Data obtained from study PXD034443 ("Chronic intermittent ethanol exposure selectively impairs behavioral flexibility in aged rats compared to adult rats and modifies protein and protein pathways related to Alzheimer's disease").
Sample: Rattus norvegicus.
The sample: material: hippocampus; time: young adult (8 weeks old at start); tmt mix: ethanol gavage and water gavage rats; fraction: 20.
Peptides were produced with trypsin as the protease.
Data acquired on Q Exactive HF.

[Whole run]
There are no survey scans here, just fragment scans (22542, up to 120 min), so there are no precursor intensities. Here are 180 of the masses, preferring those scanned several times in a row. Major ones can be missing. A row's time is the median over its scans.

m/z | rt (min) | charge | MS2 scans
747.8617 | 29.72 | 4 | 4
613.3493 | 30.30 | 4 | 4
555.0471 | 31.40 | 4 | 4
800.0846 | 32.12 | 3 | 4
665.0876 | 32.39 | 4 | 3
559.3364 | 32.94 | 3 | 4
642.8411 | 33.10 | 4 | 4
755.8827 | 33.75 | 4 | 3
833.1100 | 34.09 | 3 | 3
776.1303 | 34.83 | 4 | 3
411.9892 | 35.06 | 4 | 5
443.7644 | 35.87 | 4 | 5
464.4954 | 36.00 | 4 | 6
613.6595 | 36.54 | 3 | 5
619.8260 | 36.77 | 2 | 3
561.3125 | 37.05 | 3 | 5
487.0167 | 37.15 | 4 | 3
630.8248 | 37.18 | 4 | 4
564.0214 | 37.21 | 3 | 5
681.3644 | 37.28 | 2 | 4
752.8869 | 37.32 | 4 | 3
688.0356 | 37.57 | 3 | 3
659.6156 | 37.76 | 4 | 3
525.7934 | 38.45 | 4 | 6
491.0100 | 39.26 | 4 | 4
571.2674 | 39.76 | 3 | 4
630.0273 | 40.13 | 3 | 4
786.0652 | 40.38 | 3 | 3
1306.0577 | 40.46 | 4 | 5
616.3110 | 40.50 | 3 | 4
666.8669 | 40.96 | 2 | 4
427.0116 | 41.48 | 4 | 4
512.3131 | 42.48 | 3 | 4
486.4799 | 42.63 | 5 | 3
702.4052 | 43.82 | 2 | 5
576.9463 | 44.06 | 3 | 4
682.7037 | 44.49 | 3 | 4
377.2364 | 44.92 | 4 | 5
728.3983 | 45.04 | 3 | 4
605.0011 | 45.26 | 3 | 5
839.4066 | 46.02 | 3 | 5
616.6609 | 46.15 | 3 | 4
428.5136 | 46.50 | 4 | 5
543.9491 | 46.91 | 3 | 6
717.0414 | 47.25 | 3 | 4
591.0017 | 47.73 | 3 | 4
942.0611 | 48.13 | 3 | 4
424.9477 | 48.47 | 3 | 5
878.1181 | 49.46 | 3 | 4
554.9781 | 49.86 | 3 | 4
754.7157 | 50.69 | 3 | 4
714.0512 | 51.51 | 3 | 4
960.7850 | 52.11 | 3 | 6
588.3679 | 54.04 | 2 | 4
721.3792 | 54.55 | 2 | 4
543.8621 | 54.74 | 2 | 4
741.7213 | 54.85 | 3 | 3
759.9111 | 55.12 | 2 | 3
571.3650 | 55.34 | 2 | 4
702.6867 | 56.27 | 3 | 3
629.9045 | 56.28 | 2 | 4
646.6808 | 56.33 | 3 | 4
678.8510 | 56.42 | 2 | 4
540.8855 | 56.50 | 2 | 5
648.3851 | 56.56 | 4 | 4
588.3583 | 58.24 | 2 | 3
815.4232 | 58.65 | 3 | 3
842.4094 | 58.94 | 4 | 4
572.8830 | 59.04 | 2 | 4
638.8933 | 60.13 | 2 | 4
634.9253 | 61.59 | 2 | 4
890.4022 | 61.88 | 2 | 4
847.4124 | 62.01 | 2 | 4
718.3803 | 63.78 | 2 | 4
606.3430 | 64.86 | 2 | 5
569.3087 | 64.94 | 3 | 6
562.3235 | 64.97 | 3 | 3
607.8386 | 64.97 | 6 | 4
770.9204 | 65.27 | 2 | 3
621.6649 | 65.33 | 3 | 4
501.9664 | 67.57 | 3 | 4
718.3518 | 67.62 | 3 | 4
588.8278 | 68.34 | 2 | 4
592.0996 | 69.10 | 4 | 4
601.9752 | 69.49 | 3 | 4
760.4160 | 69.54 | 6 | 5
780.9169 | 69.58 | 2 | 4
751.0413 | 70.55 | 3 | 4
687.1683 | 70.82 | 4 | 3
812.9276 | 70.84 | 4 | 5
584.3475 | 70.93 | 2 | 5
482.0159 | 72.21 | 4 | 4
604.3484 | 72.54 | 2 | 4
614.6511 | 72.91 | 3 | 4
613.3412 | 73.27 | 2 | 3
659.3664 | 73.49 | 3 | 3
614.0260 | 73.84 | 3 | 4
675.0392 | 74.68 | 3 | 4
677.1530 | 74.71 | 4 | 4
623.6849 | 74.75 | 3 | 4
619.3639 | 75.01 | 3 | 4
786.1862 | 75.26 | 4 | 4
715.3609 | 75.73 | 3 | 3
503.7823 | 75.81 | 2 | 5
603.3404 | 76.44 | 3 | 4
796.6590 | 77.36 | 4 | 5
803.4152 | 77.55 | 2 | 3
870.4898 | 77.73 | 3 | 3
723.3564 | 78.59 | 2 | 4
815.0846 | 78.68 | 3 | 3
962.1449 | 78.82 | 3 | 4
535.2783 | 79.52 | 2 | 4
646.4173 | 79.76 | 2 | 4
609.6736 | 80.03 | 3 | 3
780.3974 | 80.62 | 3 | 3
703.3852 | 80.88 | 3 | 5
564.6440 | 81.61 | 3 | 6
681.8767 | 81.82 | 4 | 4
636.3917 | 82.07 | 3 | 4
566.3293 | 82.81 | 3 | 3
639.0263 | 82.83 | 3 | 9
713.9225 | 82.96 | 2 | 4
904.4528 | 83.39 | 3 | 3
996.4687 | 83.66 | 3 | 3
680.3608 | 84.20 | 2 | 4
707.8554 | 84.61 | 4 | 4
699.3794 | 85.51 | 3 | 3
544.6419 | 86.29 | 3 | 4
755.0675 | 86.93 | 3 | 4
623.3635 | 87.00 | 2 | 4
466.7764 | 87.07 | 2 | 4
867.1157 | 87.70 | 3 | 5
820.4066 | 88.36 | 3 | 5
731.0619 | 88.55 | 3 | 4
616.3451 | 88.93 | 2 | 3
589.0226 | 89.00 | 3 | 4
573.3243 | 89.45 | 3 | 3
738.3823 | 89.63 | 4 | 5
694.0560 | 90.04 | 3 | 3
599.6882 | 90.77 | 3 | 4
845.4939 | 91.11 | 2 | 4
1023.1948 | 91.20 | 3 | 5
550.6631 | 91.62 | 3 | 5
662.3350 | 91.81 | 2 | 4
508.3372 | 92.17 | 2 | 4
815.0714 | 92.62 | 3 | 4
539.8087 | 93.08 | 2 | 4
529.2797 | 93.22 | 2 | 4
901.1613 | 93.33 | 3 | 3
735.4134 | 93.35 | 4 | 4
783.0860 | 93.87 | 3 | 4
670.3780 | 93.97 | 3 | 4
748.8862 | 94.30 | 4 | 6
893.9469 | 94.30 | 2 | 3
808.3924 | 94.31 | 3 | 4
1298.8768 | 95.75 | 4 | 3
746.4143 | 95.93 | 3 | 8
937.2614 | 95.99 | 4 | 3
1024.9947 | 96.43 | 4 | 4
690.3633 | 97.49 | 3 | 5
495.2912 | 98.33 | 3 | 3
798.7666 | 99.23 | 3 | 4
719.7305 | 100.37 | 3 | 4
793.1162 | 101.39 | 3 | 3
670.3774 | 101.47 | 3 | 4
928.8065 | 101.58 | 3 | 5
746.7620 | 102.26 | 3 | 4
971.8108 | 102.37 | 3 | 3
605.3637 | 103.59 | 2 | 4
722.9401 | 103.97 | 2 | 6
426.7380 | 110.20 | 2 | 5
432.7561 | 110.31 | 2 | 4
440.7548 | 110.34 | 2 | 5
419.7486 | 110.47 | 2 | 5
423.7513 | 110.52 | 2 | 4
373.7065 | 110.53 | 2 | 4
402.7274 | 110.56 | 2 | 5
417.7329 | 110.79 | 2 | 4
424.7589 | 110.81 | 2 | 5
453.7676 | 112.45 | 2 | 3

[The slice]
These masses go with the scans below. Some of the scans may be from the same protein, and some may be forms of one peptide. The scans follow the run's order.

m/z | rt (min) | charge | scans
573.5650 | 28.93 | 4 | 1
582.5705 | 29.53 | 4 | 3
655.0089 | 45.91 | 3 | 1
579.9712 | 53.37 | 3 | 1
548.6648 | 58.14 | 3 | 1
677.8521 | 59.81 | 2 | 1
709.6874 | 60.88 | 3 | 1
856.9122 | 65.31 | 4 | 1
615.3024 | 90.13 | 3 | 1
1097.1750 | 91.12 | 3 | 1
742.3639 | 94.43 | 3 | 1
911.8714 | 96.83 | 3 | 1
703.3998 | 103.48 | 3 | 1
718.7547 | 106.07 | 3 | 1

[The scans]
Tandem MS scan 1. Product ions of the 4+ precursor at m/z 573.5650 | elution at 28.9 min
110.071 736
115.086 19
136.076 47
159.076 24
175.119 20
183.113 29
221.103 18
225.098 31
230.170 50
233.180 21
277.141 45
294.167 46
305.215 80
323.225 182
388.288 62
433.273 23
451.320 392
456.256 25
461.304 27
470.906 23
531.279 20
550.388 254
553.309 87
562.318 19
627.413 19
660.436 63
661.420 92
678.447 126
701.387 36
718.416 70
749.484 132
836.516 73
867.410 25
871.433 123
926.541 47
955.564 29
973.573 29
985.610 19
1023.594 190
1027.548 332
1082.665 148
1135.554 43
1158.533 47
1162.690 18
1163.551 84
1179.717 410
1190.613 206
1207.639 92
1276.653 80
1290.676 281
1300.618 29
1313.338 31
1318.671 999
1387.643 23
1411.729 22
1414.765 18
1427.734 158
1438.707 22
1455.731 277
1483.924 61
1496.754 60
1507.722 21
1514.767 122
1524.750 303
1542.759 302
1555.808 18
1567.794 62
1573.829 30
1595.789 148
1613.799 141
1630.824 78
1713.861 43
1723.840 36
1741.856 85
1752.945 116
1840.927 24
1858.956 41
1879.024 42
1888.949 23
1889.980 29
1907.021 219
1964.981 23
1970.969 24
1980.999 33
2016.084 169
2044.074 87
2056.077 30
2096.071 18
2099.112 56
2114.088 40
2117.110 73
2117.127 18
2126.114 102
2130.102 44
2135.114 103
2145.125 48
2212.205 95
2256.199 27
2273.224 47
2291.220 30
Best candidate: (tmtpro)-QERPPDYQHSAQVK(tmtpro), high
From: Extended synaptotagmin 2 (Esyt2, A0ABK0L8J3)
Identified fragments:
1318.67: b(8)
110.07: imm. H
451.32: y(1)
1027.55: b(6)
1524.75: b(10)-H2O
1542.76: b(10)
1290.68: a(8)
1455.73: b(9)
550.39: y(2)
1190.61: b(7)
1427.73: a(9)
1595.79: b(11)-H2O
1613.80: b(11)
749.48: y(4)
678.45: y(3)
871.43: b(12)++
1514.77: a(10)
661.42: y(3)-NH3
1741.86: b(12)
305.22: cleaved tag
836.52: y(5)
718.42: b(3)
660.44: y(3)-H2O
136.08: imm. Y
1713.86: a(12)
1723.84: b(12)-H2O
701.39: b(3)-NH3
225.10: int(HS)
1573.83: y(11)
955.56: y(6)-H2O
973.57: y(6)
1840.93: b(13)
159.08: int(SA)
433.27: b(1)
1438.71: b(9)-NH3
562.32: b(2)
1555.81: y(11)-H2O

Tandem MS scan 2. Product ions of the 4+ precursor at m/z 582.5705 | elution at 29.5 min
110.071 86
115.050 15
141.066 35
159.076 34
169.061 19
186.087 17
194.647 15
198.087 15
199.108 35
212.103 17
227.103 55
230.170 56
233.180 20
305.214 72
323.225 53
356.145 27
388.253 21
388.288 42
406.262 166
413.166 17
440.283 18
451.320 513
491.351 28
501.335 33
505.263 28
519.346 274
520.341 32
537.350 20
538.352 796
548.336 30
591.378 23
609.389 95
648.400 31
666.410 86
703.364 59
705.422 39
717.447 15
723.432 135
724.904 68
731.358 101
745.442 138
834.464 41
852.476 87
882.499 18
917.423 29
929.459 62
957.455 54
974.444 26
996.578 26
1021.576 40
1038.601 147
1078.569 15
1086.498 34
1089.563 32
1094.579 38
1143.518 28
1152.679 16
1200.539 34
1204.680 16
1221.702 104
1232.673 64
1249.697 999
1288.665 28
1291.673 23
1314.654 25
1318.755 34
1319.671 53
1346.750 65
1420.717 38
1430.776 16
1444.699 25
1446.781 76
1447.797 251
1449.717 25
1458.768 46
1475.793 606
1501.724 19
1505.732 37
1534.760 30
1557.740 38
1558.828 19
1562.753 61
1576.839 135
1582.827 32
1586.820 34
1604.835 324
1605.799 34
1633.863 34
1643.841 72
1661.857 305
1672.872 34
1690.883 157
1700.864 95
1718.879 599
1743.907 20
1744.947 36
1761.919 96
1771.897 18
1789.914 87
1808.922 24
Best candidate: (tmtpro)-TLPEHRPNPEEGGASK(tmtpro), high
From: Glutamate--cysteine ligase catalytic subunit (Gclc, P19468)
Identified fragments:
1249.70: b(8)
538.35: y(2)
1475.79: b(10)
1718.88: b(13)
451.32: y(1)
1604.84: b(11)
1661.86: b(12)
519.35: b(2)
1447.80: a(10)
406.26: b(1)
1690.88: a(13)
1038.60: b(6)
745.44: b(4)
1576.84: a(11)
723.43: y(5)
1221.70: a(8)
731.36: int(PEHRPN)
1761.92: a(14)
1700.86: b(13)-H2O
609.39: y(3)
1789.91: b(14)
852.48: y(6)
666.41: y(4)
110.07: imm. H
1643.84: b(12)-H2O
305.21: cleaved tag
1346.75: b(9)
1232.67: b(8)-NH3
227.10: int(PE)
1458.77: b(10)-NH3
834.46: y(6)-H2O
1021.58: b(6)-NH3
705.42: y(5)-H2O
141.07: int(AS-H2O)
199.11: int(PE-CO)
1633.86: a(12)
1586.82: b(11)-H2O
159.08: int(AS)
1318.76: a(9)
501.34: b(2)-H2O
1582.83: y(12)
520.34: y(2)-H2O
648.40: y(4)-H2O
505.26: int(HRPN)
491.35: a(2)
356.15: int(PEE)
1808.92: y(14)
591.38: y(3)-H2O
882.50: b(5)
1771.90: b(14)-H2O
186.09: int(GGA)
212.10: int(PN)
413.17: int(PEEG)
1078.57: y(8)
115.05: int(GG)
717.45: a(4)

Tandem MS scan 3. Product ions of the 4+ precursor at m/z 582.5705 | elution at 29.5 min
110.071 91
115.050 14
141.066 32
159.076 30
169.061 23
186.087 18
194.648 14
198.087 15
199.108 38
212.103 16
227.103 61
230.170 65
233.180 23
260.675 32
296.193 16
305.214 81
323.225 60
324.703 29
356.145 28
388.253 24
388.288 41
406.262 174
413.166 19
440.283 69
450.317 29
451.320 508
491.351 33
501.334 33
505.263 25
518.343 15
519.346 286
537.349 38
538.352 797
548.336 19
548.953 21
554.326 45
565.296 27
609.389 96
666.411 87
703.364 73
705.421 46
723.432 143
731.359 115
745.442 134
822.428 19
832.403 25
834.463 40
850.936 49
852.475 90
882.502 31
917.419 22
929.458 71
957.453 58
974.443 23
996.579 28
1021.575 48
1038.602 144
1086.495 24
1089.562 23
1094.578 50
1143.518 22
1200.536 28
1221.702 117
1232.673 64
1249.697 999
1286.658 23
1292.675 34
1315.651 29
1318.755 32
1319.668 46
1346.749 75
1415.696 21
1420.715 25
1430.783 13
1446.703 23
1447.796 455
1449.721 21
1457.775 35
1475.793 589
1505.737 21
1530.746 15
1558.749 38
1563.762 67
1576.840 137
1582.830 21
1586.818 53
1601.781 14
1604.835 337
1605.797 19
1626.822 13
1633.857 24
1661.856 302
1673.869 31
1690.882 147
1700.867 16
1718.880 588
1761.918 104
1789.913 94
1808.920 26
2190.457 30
The same precursor as scan 2 and at about the same time. Shared peaks include that scan's y(1), y(2), y(3), y(4), y(5), y(6), y(12) and y(14).
Best candidate: (tmtpro)-TLPEHRPNPEEGGASK(tmtpro), high
From: Glutamate--cysteine ligase catalytic subunit (Gclc, P19468)
Identified fragments:
1249.70: b(8)
538.35: y(2)
1475.79: b(10)
1718.88: b(13)
451.32: y(1)
1447.80: a(10)
1604.84: b(11)
1661.86: b(12)
519.35: b(2)
406.26: b(1)
1690.88: a(13)
1038.60: b(6)
723.43: y(5)
1576.84: a(11)
745.44: b(4)
1221.70: a(8)
731.36: int(PEHRPN)
1761.92: a(14)
609.39: y(3)
1789.91: b(14)
110.07: imm. H
852.48: y(6)
666.41: y(4)
305.21: cleaved tag
1346.75: b(9)
1232.67: b(8)-NH3
227.10: int(PE)
1586.82: b(11)-H2O
850.94: b(13)-H2O++
1021.58: b(6)-NH3
705.42: y(5)-H2O
834.46: y(6)-H2O
199.11: int(PE-CO)
1457.78: b(10)-H2O
501.33: b(2)-H2O
491.35: a(2)
1318.76: a(9)
141.07: int(AS-H2O)
260.68: y(2)-H2O++
882.50: b(5)
159.08: int(AS)
324.70: y(4)-H2O++
356.15: int(PEE)
1808.92: y(14)
505.26: int(HRPN)
1633.86: a(12)
1582.83: y(12)
413.17: int(PEEG)
822.43: b(12)-H2O++
186.09: int(GGA)
296.19: y(3)-H2O++
1700.87: b(13)-H2O
212.10: int(PN)
115.05: int(GG)

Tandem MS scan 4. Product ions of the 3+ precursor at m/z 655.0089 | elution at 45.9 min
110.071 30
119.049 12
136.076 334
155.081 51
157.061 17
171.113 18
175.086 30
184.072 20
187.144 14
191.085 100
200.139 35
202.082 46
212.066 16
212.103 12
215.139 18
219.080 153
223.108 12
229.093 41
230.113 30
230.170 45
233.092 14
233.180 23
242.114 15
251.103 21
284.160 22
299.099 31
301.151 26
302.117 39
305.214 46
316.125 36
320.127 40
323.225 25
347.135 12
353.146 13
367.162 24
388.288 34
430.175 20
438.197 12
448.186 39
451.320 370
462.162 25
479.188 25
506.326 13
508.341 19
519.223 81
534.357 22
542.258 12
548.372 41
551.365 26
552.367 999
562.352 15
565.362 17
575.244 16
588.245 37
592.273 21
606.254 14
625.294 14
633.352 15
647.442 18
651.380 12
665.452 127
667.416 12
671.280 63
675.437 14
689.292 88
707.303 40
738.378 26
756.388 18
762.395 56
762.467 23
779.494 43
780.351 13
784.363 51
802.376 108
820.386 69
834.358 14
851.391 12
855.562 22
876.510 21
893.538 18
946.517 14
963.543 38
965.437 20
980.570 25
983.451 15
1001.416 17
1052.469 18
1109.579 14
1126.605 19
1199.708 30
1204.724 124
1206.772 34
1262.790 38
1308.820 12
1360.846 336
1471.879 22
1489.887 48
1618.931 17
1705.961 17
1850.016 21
Best candidate: M(ox)ATQASTLYSNNITK(tmtpro), high
From: proton-translocating NAD(P)(+) transhydrogenase (Nnt, A0A8I6A0P0)
Identified fragments:
552.37: y(2)
451.32: y(1)
136.08: imm. Y
219.08: b(2)
665.45: y(3)
802.38: b(8)-H2O
191.09: a(2)
689.29: b(7)-H2O
519.22: b(5)
820.39: b(8)
155.08: b(2)-CH4SO
305.21: cleaved tag
202.08: int(SN)
779.49: y(4)
229.09: int(NN)
707.30: b(7)
320.13: b(3)
448.19: b(4)
302.12: b(3)-H2O
963.54: y(6)-NH3
588.25: b(6)-H2O
316.13: int(SNN)
230.11: int(TQ)
301.15: int(ATQ)
479.19: int(YSNN)
980.57: y(6)
762.47: y(4)-NH3
534.36: y(2)-H2O
876.51: y(5)-NH3
251.10: int(YS)
184.07: int(SN-H2O)
430.18: b(4)-H2O
965.44: b(9)-H2O
1126.61: y(7)-NH3
756.39: b(8)-CH4SO
215.14: int(TL)
647.44: y(3)-H2O
1052.47: b(10)-H2O
893.54: y(5)
983.45: b(9)
187.14: int(TL-CO)
233.09: int(YS-H2O)
606.25: b(6)
212.10: int(TQ-H2O)
223.11: int(YS-CO)
542.26: b(6)-CH4SO

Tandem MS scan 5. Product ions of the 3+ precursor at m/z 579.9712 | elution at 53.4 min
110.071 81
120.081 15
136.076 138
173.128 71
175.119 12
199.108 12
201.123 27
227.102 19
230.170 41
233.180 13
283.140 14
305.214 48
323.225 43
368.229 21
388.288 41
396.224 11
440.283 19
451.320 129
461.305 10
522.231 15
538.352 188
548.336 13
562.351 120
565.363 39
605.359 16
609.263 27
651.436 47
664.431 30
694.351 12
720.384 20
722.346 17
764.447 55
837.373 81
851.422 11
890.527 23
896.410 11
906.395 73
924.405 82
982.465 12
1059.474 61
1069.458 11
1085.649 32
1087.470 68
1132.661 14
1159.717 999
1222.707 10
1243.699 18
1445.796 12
Best candidate: SRYDSIDSYLSK(tmtpro), high
From: Glutamate--cysteine ligase catalytic subunit (Gclc, P19468)
Identified fragments:
538.35: y(2)
136.08: imm. Y
451.32: y(1)
924.41: b(8)
837.37: b(7)
906.40: b(8)-H2O
1087.47: b(9)
1059.47: a(9)
305.21: cleaved tag
651.44: y(3)
609.26: b(5)
722.35: b(6)
522.23: b(4)
694.35: a(6)
1069.46: b(9)-H2O
896.41: a(8)

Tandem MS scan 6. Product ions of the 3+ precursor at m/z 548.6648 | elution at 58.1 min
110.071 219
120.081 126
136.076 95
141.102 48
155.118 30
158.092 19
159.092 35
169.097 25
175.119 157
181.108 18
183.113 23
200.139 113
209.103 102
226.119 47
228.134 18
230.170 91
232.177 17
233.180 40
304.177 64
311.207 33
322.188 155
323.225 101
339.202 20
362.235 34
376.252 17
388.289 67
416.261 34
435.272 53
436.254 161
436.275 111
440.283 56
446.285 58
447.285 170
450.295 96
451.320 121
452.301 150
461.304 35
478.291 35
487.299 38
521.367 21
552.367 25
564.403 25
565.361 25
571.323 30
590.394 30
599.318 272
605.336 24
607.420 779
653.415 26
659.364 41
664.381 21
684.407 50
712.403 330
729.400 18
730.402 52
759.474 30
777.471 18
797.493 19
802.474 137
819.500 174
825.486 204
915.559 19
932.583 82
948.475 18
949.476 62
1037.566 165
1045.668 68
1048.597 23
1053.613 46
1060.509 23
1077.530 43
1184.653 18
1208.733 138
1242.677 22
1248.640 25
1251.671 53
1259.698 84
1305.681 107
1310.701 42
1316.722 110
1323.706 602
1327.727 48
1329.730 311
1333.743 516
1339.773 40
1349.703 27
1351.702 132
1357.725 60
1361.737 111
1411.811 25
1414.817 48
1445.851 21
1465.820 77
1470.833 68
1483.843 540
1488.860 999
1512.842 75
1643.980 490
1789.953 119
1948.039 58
Best candidate: (tmtpro)-MYLLPDK(tmtpro)R, high
From: Extended synaptotagmin 2 (Esyt2, A0ABK0L8J3)
Identified fragments:
607.42: y(2)
1643.98: precursor
712.40: b(3)
599.32: b(2)
825.49: b(4)
819.50: y(4)
1037.57: b(6)
436.25: b(1)
175.12: y(1)
1208.73: y(7)
802.47: y(4)-NH3
136.08: imm. Y
932.58: y(5)
1045.67: y(6)
684.41: a(3)
590.39: y(2)-NH3
571.32: a(2)
158.09: y(1)-NH3
797.49: a(4)
915.56: y(5)-NH3

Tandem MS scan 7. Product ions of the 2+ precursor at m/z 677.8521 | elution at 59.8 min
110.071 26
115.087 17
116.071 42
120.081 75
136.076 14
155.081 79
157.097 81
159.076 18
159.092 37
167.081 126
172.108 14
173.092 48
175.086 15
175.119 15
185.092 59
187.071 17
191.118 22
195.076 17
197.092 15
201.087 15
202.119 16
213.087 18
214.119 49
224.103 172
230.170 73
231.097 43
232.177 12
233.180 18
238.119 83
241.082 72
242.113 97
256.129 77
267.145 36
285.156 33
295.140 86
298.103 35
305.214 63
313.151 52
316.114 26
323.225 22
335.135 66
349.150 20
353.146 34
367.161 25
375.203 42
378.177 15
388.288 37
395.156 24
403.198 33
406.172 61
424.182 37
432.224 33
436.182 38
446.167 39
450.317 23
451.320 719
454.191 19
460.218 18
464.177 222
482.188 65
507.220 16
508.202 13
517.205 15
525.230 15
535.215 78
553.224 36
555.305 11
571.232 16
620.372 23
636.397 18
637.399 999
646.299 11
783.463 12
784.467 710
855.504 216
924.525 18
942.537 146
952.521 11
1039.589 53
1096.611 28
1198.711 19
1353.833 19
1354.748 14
Best candidate: EEGPSAFWK(tmtpro), high
From: Electrogenic aspartate/glutamate antiporter SLC25A12, mitochondrial (Slc25a12, F1LX07)
Identified fragments:
637.40: y(2)
451.32: y(1)
784.47: y(3)
855.50: y(4)
224.10: int(GPS-H2O)
942.54: y(5)
167.08: int(PS-H2O)
242.11: int(GPS)
238.12: int(PSA-H2O)
157.10: int(PS-CO)
155.08: int(GP)
256.13: int(PSA)
120.08: imm. F
241.08: b(2)-H2O
482.19: b(5)-H2O
305.21: cleaved tag
185.09: int(PS)
1039.59: y(6)
313.15: int(GPSA)
231.10: a(2)
159.09: imm. W
553.22: b(6)-H2O
298.10: b(3)-H2O
403.20: int(PSAF)
1096.61: y(7)
316.11: b(3)
395.16: b(4)-H2O
620.37: y(2)-NH3
159.08: int(SA)
924.53: y(5)-H2O
187.07: int(EG)
571.23: b(6)

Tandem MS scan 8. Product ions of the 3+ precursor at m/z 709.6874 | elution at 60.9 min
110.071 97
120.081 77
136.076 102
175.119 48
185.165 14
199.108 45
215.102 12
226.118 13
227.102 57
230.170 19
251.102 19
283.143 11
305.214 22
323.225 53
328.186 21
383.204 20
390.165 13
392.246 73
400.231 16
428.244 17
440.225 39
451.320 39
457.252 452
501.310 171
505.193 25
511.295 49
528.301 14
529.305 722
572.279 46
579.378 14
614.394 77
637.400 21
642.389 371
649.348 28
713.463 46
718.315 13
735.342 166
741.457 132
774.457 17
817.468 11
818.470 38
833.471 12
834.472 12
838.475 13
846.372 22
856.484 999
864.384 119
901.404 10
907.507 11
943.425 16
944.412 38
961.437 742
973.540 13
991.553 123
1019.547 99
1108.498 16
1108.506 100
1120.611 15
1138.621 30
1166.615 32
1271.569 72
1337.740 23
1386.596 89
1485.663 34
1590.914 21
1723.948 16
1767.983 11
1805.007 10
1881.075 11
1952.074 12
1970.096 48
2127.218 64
Best candidate: (tmtpro)-SHLVDYFPEYDGPQR, high
From: Guanine nucleotide-binding protein G(q) subunit alpha (Gnaq, P82471)
Identified fragments:
856.48: b(5)
961.44: y(8)
529.31: b(2)
457.25: y(4)
642.39: b(3)
501.31: a(2)
735.34: y(6)
741.46: b(4)
991.55: a(6)
864.38: y(7)
136.08: imm. Y
1108.51: y(9)
1019.55: b(6)
110.07: imm. H
1386.60: y(11)
614.39: a(3)
120.08: imm. F
392.25: b(1)
1271.57: y(10)
227.10: int(PE)
511.30: b(2)-H2O
175.12: y(1)
713.46: a(4)
572.28: y(5)
199.11: int(PE-CO)
440.23: y(4)-NH3
944.41: y(8)-NH3
1485.66: y(12)
1166.62: b(7)
1138.62: a(7)
505.19: int(PEYD)
305.21: cleaved tag
846.37: y(7)-H2O
328.19: int(LVD)
383.20: y(3)-NH3
943.43: y(8)-H2O
400.23: y(3)
718.32: y(6)-NH3
838.48: b(5)-H2O
390.17: int(PEY)
226.12: int(PQ)
215.10: int(VD)

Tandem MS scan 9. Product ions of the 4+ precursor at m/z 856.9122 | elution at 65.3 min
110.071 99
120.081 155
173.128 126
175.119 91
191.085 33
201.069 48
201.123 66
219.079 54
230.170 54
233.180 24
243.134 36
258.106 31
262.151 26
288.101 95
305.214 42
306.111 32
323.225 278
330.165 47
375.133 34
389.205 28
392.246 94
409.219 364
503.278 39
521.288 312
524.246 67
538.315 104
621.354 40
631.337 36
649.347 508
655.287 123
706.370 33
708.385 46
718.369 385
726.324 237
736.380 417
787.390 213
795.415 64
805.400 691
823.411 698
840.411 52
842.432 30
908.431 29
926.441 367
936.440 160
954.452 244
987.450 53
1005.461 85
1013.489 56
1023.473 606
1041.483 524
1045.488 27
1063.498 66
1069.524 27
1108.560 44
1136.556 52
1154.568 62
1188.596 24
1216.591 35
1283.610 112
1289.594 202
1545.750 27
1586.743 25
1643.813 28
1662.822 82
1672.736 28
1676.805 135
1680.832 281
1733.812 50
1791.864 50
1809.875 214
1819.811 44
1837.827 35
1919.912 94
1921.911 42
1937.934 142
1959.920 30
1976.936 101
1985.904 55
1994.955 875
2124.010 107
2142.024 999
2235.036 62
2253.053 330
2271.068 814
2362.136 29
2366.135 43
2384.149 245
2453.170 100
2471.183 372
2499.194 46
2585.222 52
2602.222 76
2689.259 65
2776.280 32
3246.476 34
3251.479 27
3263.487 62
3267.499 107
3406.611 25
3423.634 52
Best candidate: no peptide assigned

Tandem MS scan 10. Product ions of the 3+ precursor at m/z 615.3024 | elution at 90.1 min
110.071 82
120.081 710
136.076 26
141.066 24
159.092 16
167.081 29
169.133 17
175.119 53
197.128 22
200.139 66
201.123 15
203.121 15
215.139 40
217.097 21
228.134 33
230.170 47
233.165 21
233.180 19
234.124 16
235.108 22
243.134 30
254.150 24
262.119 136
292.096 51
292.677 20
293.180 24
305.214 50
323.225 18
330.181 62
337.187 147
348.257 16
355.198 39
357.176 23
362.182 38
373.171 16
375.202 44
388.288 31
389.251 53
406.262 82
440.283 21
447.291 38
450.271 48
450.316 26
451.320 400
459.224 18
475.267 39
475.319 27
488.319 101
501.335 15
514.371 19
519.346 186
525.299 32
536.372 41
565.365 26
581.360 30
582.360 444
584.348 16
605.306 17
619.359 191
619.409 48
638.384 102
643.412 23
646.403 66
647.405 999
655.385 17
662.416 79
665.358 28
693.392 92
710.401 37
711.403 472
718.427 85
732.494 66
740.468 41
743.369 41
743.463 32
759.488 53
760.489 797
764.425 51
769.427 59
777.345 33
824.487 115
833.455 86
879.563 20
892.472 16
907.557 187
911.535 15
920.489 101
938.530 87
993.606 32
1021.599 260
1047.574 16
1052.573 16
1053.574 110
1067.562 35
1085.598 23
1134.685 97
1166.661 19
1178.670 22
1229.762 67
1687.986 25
Best candidate: SGM(ox)ISGLDFSDVMVTIR, fairly high
From: Electrogenic aspartate/glutamate antiporter SLC25A12, mitochondrial (Slc25a12, F1LX07)
Identified fragments:
120.08: imm. F
619.36: y(5)
920.49: y(8)
488.32: y(4)
833.46: y(7)
718.43: y(6)
389.25: y(3)
175.12: y(1)
292.10: b(3)
1067.56: y(9)
777.35: b(8)

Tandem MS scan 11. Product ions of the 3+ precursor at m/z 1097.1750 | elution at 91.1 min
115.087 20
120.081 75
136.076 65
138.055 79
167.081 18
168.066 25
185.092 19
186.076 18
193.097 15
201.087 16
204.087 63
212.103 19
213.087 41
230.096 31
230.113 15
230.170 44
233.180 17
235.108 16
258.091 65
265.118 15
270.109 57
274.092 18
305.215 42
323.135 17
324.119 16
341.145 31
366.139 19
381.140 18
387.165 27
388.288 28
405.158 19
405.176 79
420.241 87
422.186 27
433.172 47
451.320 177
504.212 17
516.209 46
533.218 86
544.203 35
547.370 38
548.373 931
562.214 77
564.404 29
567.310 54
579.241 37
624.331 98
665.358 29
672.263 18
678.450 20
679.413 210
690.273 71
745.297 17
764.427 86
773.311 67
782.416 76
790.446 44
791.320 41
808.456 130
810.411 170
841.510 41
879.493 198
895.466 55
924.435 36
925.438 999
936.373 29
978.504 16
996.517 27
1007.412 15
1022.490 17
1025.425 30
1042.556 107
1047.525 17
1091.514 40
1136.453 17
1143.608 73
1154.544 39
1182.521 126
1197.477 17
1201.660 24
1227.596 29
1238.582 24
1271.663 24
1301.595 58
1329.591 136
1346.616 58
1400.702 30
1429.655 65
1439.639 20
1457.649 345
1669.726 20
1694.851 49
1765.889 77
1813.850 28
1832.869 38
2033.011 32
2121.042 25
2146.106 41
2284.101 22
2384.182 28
Best candidate: (tmtpro)-DFGWDPC(cam)FQPDGYEQTYAEMPK(tmtpro), high
From: Inosine triphosphate pyrophosphatase (Itpa, D3ZW55)
Identified fragments:
925.44: b(5)
548.37: y(2)
1457.65: b(9)
679.41: y(3)
879.49: y(5)
451.32: y(1)
810.41: b(4)
1329.59: b(8)
808.46: y(4)
1182.52: b(7)
1042.56: y(6)
624.33: b(3)
420.24: b(1)
533.22: int(PC(cam)FQ)
562.21: int(PDGYE)
782.42: a(4)
120.08: imm. F
1143.61: y(7)
690.27: int(PDGYEQ)
136.08: imm. Y
258.09: int(PC(cam))
1429.66: a(9)
1301.60: a(8)
270.11: int(PDG)
567.31: b(2)
433.17: int(PDGY)
790.45: y(4)-H2O
305.22: cleaved tag
213.09: int(DP)
1832.87: y(13)
341.15: int(QPD)
230.10: int(PC(cam)-CO)
1400.70: y(9)
1271.66: y(8)
1439.64: b(9)-H2O
1669.73: b(11)
212.10: int(QT-H2O)
185.09: int(DP-CO)
405.16: int(PC(cam)F)
745.30: int(PC(cam)FQPD)
1022.49: b(6)
235.11: int(YA)
201.09: int(AE)
265.12: int(TY)
230.11: int(QT)

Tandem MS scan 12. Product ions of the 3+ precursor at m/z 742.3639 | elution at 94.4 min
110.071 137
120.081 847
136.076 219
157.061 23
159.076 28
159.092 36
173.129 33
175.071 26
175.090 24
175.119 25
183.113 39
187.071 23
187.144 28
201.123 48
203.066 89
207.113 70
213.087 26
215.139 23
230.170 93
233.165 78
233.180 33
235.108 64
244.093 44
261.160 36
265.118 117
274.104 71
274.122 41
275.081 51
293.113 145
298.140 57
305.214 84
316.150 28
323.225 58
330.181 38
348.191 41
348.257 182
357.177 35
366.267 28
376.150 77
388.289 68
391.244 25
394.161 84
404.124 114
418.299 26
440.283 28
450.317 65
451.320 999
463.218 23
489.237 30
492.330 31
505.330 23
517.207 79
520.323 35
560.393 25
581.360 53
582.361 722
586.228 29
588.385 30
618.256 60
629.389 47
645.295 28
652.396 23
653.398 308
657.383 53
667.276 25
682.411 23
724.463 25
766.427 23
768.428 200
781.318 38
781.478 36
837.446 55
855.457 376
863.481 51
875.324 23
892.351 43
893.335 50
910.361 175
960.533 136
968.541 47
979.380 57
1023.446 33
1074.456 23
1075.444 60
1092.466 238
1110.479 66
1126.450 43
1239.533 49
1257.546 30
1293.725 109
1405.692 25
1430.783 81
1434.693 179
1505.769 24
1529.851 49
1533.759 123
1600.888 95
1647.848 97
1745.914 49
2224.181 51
Best candidate: YETLC(cam)NELSFLSDAMK(tmtpro), high
From: AMP deaminase 3 (Ampd3, O09178)
Identified fragments:
451.32: y(1)
120.08: imm. F
582.36: y(2)
855.46: y(5)
653.40: y(3)
1092.47: b(9)-H2O
136.08: imm. Y
768.43: y(4)
910.36: b(7)
293.11: b(2)
265.12: a(2)
404.12: int(C(cam)NE)
203.07: int(SD)
305.21: cleaved tag
394.16: b(3)
517.21: int(LC(cam)NE)
233.17: int(FL-CO)
376.15: b(3)-H2O
274.10: int(SDA)
207.11: int(SF-CO)
1110.48: b(9)
235.11: int(SF)
298.14: int(LSD-H2O)
837.45: y(5)-H2O
275.08: int(C(cam)N)
893.34: b(7)-NH3
1239.53: b(10)-H2O
201.12: int(LS)
968.54: y(6)
244.09: int(NE)
892.35: b(7)-H2O
348.19: int(LSF)
274.12: int(LC(cam))
183.11: int(LS-H2O)
330.18: int(LSF-H2O)
781.32: b(6)
261.16: int(FL)
357.18: int(NEL)
1023.45: b(8)
173.13: int(LS-CO)
489.24: b(4)-H2O
1257.55: b(10)
187.14: int(TL-CO)
316.15: int(LSD)
159.08: int(DA-CO)
175.07: int(SD-CO)
667.28: b(5)
463.22: int(FLSD)
215.14: int(TL)
187.07: int(DA)

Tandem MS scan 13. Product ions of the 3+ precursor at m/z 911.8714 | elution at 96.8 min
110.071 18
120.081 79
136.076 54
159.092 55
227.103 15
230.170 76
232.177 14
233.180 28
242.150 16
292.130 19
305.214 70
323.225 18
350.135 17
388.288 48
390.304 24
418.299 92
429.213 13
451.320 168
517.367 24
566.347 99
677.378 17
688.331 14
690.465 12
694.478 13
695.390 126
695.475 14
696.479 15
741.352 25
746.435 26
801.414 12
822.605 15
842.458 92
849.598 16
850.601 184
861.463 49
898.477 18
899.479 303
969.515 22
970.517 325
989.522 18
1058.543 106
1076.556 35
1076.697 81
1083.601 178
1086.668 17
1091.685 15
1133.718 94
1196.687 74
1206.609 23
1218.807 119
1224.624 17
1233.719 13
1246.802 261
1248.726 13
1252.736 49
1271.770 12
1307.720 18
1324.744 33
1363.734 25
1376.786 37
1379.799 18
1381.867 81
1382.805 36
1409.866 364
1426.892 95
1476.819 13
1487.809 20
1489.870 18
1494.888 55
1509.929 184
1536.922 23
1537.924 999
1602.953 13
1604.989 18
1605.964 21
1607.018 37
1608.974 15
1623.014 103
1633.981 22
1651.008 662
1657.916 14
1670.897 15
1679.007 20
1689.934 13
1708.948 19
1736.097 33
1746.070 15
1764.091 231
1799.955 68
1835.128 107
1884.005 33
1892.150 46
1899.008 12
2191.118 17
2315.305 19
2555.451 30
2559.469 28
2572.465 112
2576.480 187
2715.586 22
Best candidate: (tmtpro)-LK(tmtpro)PEGLYQLLAGFEDK(tmtpro), high
From: Inosine triphosphate pyrophosphatase (Itpa, D3ZW55)
Identified fragments:
1537.92: b(8)
1651.01: b(9)
1409.87: b(7)
970.52: y(6)
899.48: y(5)
1246.80: b(6)
1764.09: b(10)
850.60: b(2)
1509.93: a(8)
1083.60: y(7)
451.32: y(1)
695.39: y(3)
1218.81: a(6)
1835.13: b(11)
1623.01: a(9)
566.35: y(2)
1133.72: b(5)
842.46: y(4)
418.30: b(1)
1076.70: b(4)
1381.87: a(7)
120.08: imm. F
1196.69: y(8)
305.21: cleaved tag
136.08: imm. Y
1892.15: b(12)
1884.01: y(14)
1324.74: y(9)
1736.10: a(10)
390.30: a(1)
1633.98: b(9)-NH3
1487.81: y(10)
292.13: int(YQ)
1307.72: y(9)-NH3
677.38: y(3)-H2O
242.15: int(QL)
822.61: a(2)
227.10: int(PE)
1746.07: b(10)-H2O
1657.92: y(12)
688.33: int(PEGLYQ)

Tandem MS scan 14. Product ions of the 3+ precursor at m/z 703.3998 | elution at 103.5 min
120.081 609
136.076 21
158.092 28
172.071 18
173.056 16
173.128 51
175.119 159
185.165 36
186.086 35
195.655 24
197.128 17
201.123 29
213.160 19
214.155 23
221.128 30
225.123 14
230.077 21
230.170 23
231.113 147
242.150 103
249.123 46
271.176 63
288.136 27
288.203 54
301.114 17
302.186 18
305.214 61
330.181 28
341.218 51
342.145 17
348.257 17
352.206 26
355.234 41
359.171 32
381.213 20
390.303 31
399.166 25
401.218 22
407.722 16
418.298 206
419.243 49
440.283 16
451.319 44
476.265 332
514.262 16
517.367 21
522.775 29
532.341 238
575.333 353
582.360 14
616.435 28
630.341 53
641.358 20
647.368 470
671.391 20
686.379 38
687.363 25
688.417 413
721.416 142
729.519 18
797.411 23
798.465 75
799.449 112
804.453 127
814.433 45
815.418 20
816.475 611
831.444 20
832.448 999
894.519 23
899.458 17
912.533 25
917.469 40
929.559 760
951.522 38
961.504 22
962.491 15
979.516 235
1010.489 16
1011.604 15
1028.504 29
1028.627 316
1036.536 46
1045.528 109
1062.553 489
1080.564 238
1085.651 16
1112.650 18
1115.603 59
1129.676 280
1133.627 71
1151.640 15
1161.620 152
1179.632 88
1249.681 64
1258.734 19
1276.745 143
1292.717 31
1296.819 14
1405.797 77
Best candidate: (tmtpro)-LNDGQFTVIQLVGMLR, high
From: Ephrin type-B receptor 3 (Ephb3, A6JS76)
Identified fragments:
832.45: b(5)
929.56: y(8)
816.48: y(7)
120.08: imm. F
1062.55: b(7)-H2O
647.37: b(3)
688.42: y(6)
575.33: y(5)
476.27: y(4)
1028.63: y(9)
1129.68: y(10)
532.34: b(2)
1080.56: b(7)
979.52: b(6)
418.30: b(1)
175.12: y(1)
1161.62: b(8)-H2O
231.11: int(FT-H2O)
1276.75: y(11)
804.45: a(5)
799.45: y(7)-NH3
242.15: int(IQ)
1179.63: b(8)
271.18: y(2)-NH3
305.21: cleaved tag
288.20: y(2)
630.34: b(3)-NH3
173.13: int(TV-CO)
341.22: int(VIQ)
419.24: y(3)
249.12: int(FT)
814.43: b(5)-H2O
355.23: int(IQL)
686.38: b(4)-H2O
951.52: a(6)
185.17: int(VI-CO)
186.09: int(GQ)
1292.72: b(9)
390.30: a(1)
221.13: int(FT-CO)
201.12: int(TV)
158.09: y(1)-NH3
288.14: int(VGM)
912.53: y(8)-NH3
687.36: b(4)-NH3
214.16: int(IQ-CO)
961.50: b(6)-H2O
230.08: int(ND)
671.39: y(6)-NH3
815.42: b(5)-NH3
213.16: int(VI)
1258.73: y(11)-H2O
1112.65: y(10)-NH3
301.11: int(DGQ)
173.06: int(DG)
962.49: b(6)-NH3
1011.60: y(9)-NH3
1151.64: a(8)

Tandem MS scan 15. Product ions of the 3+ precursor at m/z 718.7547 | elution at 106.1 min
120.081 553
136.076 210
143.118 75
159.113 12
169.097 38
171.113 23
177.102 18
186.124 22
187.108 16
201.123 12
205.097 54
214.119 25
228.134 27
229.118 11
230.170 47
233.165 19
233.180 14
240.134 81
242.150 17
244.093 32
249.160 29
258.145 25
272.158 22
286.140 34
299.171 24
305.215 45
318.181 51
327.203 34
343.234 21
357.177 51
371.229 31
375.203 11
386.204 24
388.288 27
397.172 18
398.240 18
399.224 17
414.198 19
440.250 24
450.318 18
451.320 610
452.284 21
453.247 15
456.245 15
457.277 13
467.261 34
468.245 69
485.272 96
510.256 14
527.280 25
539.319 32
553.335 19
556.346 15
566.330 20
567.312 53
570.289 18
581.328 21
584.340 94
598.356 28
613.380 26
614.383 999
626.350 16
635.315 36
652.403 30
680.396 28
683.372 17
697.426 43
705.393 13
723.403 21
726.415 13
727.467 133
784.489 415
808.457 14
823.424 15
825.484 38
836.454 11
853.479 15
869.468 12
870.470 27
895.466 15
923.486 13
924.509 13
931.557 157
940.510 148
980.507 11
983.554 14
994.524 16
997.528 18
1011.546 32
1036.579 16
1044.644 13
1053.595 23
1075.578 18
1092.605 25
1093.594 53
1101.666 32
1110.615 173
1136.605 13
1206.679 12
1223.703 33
Best candidate: VSALNVLQDLGLFGLYK(tmtpro), high
From: Electrogenic aspartate/glutamate antiporter SLC25A12, mitochondrial (Slc25a12, F1LX07)
Identified fragments:
614.38: y(2)
451.32: y(1)
120.08: imm. F
784.49: y(4)
136.08: imm. Y
1110.62: b(11)
931.56: y(5)
940.51: b(9)
727.47: y(3)
485.27: b(5)
584.34: b(6)
240.13: b(3)-H2O
143.12: int(LG-CO)
468.25: b(5)-NH3
205.10: int(FG)
1093.59: b(11)-NH3
567.31: b(6)-NH3
357.18: int(LQD)
318.18: int(GLF)
305.22: cleaved tag
697.43: b(7)
169.10: b(2)-H2O
825.48: b(8)
327.20: int(LNV)
286.14: int(DLG)
467.26: b(5)-H2O
1223.70: b(12)
244.09: int(QD)
1101.67: y(7)
371.23: b(4)
680.40: b(7)-NH3
228.13: int(LN)
1092.61: b(11)-H2O
258.15: b(3)
214.12: int(NV)
386.20: int(SALN)
299.17: int(ALN)
1053.60: b(10)
171.11: int(LG)
186.12: int(NV-CO)
272.16: int(SAL)
343.23: a(4)
566.33: b(6)-H2O
414.20: int(QDLG)
398.24: int(ALNV)
177.10: int(FG-CO)
242.15: int(LQ)
399.22: int(DLGL)
187.11: b(2)
556.35: a(6)
456.25: int(VLQD)
808.46: b(8)-NH3
1044.64: y(6)
457.28: a(5)
923.49: b(9)-NH3
1206.68: b(12)-NH3
159.11: a(2)
201.12: int(DL-CO)
375.20: int(GLFG)
229.12: int(DL)

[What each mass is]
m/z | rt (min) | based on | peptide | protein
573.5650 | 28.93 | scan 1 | (tmtpro)-QERPPDYQHSAQVK(tmtpro) | Esyt2
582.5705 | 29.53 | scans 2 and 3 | (tmtpro)-TLPEHRPNPEEGGASK(tmtpro) | Gclc
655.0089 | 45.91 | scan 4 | M(ox)ATQASTLYSNNITK(tmtpro) | Nnt
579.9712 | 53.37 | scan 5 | SRYDSIDSYLSK(tmtpro) | Gclc
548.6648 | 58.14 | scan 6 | (tmtpro)-MYLLPDK(tmtpro)R | Esyt2
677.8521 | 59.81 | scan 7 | EEGPSAFWK(tmtpro) | Slc25a12
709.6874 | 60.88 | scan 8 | (tmtpro)-SHLVDYFPEYDGPQR | Gnaq
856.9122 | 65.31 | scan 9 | unassigned | -
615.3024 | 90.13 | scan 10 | SGM(ox)ISGLDFSDVMVTIR | Slc25a12
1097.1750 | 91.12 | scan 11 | (tmtpro)-DFGWDPC(cam)FQPDGYEQTYAEMPK(tmtpro) | Itpa
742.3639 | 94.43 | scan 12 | YETLC(cam)NELSFLSDAMK(tmtpro) | Ampd3
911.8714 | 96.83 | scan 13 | (tmtpro)-LK(tmtpro)PEGLYQLLAGFEDK(tmtpro) | Itpa
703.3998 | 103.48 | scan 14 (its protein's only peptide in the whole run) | (tmtpro)-LNDGQFTVIQLVGMLR | Ephb3 (rests on one peptide)
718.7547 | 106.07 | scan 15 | VSALNVLQDLGLFGLYK(tmtpro) | Slc25a12

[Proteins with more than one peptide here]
- Scans 1 and 6: 2 peptides of Extended synaptotagmin 2 (Esyt2, A0ABK0L8J3). These scans cover residues 639-652 and 806-813 of its 900 residues.
- Scans 2, 3 and 5: 2 peptides of Glutamate--cysteine ligase catalytic subunit (Gclc, P19468). These scans cover residues 156-171 and 327-338 of its 637 residues.
- Scans 7, 10 and 15: 3 peptides of Electrogenic aspartate/glutamate antiporter SLC25A12, mitochondrial (Slc25a12, F1LX07). These scans cover residues 174-190, 465-481 and 569-577 of its 676 residues.
- Scans 11 and 13: 2 peptides of Inosine triphosphate pyrophosphatase (Itpa, D3ZW55). These scans cover residues 95-110 and 148-169 of its 198 residues.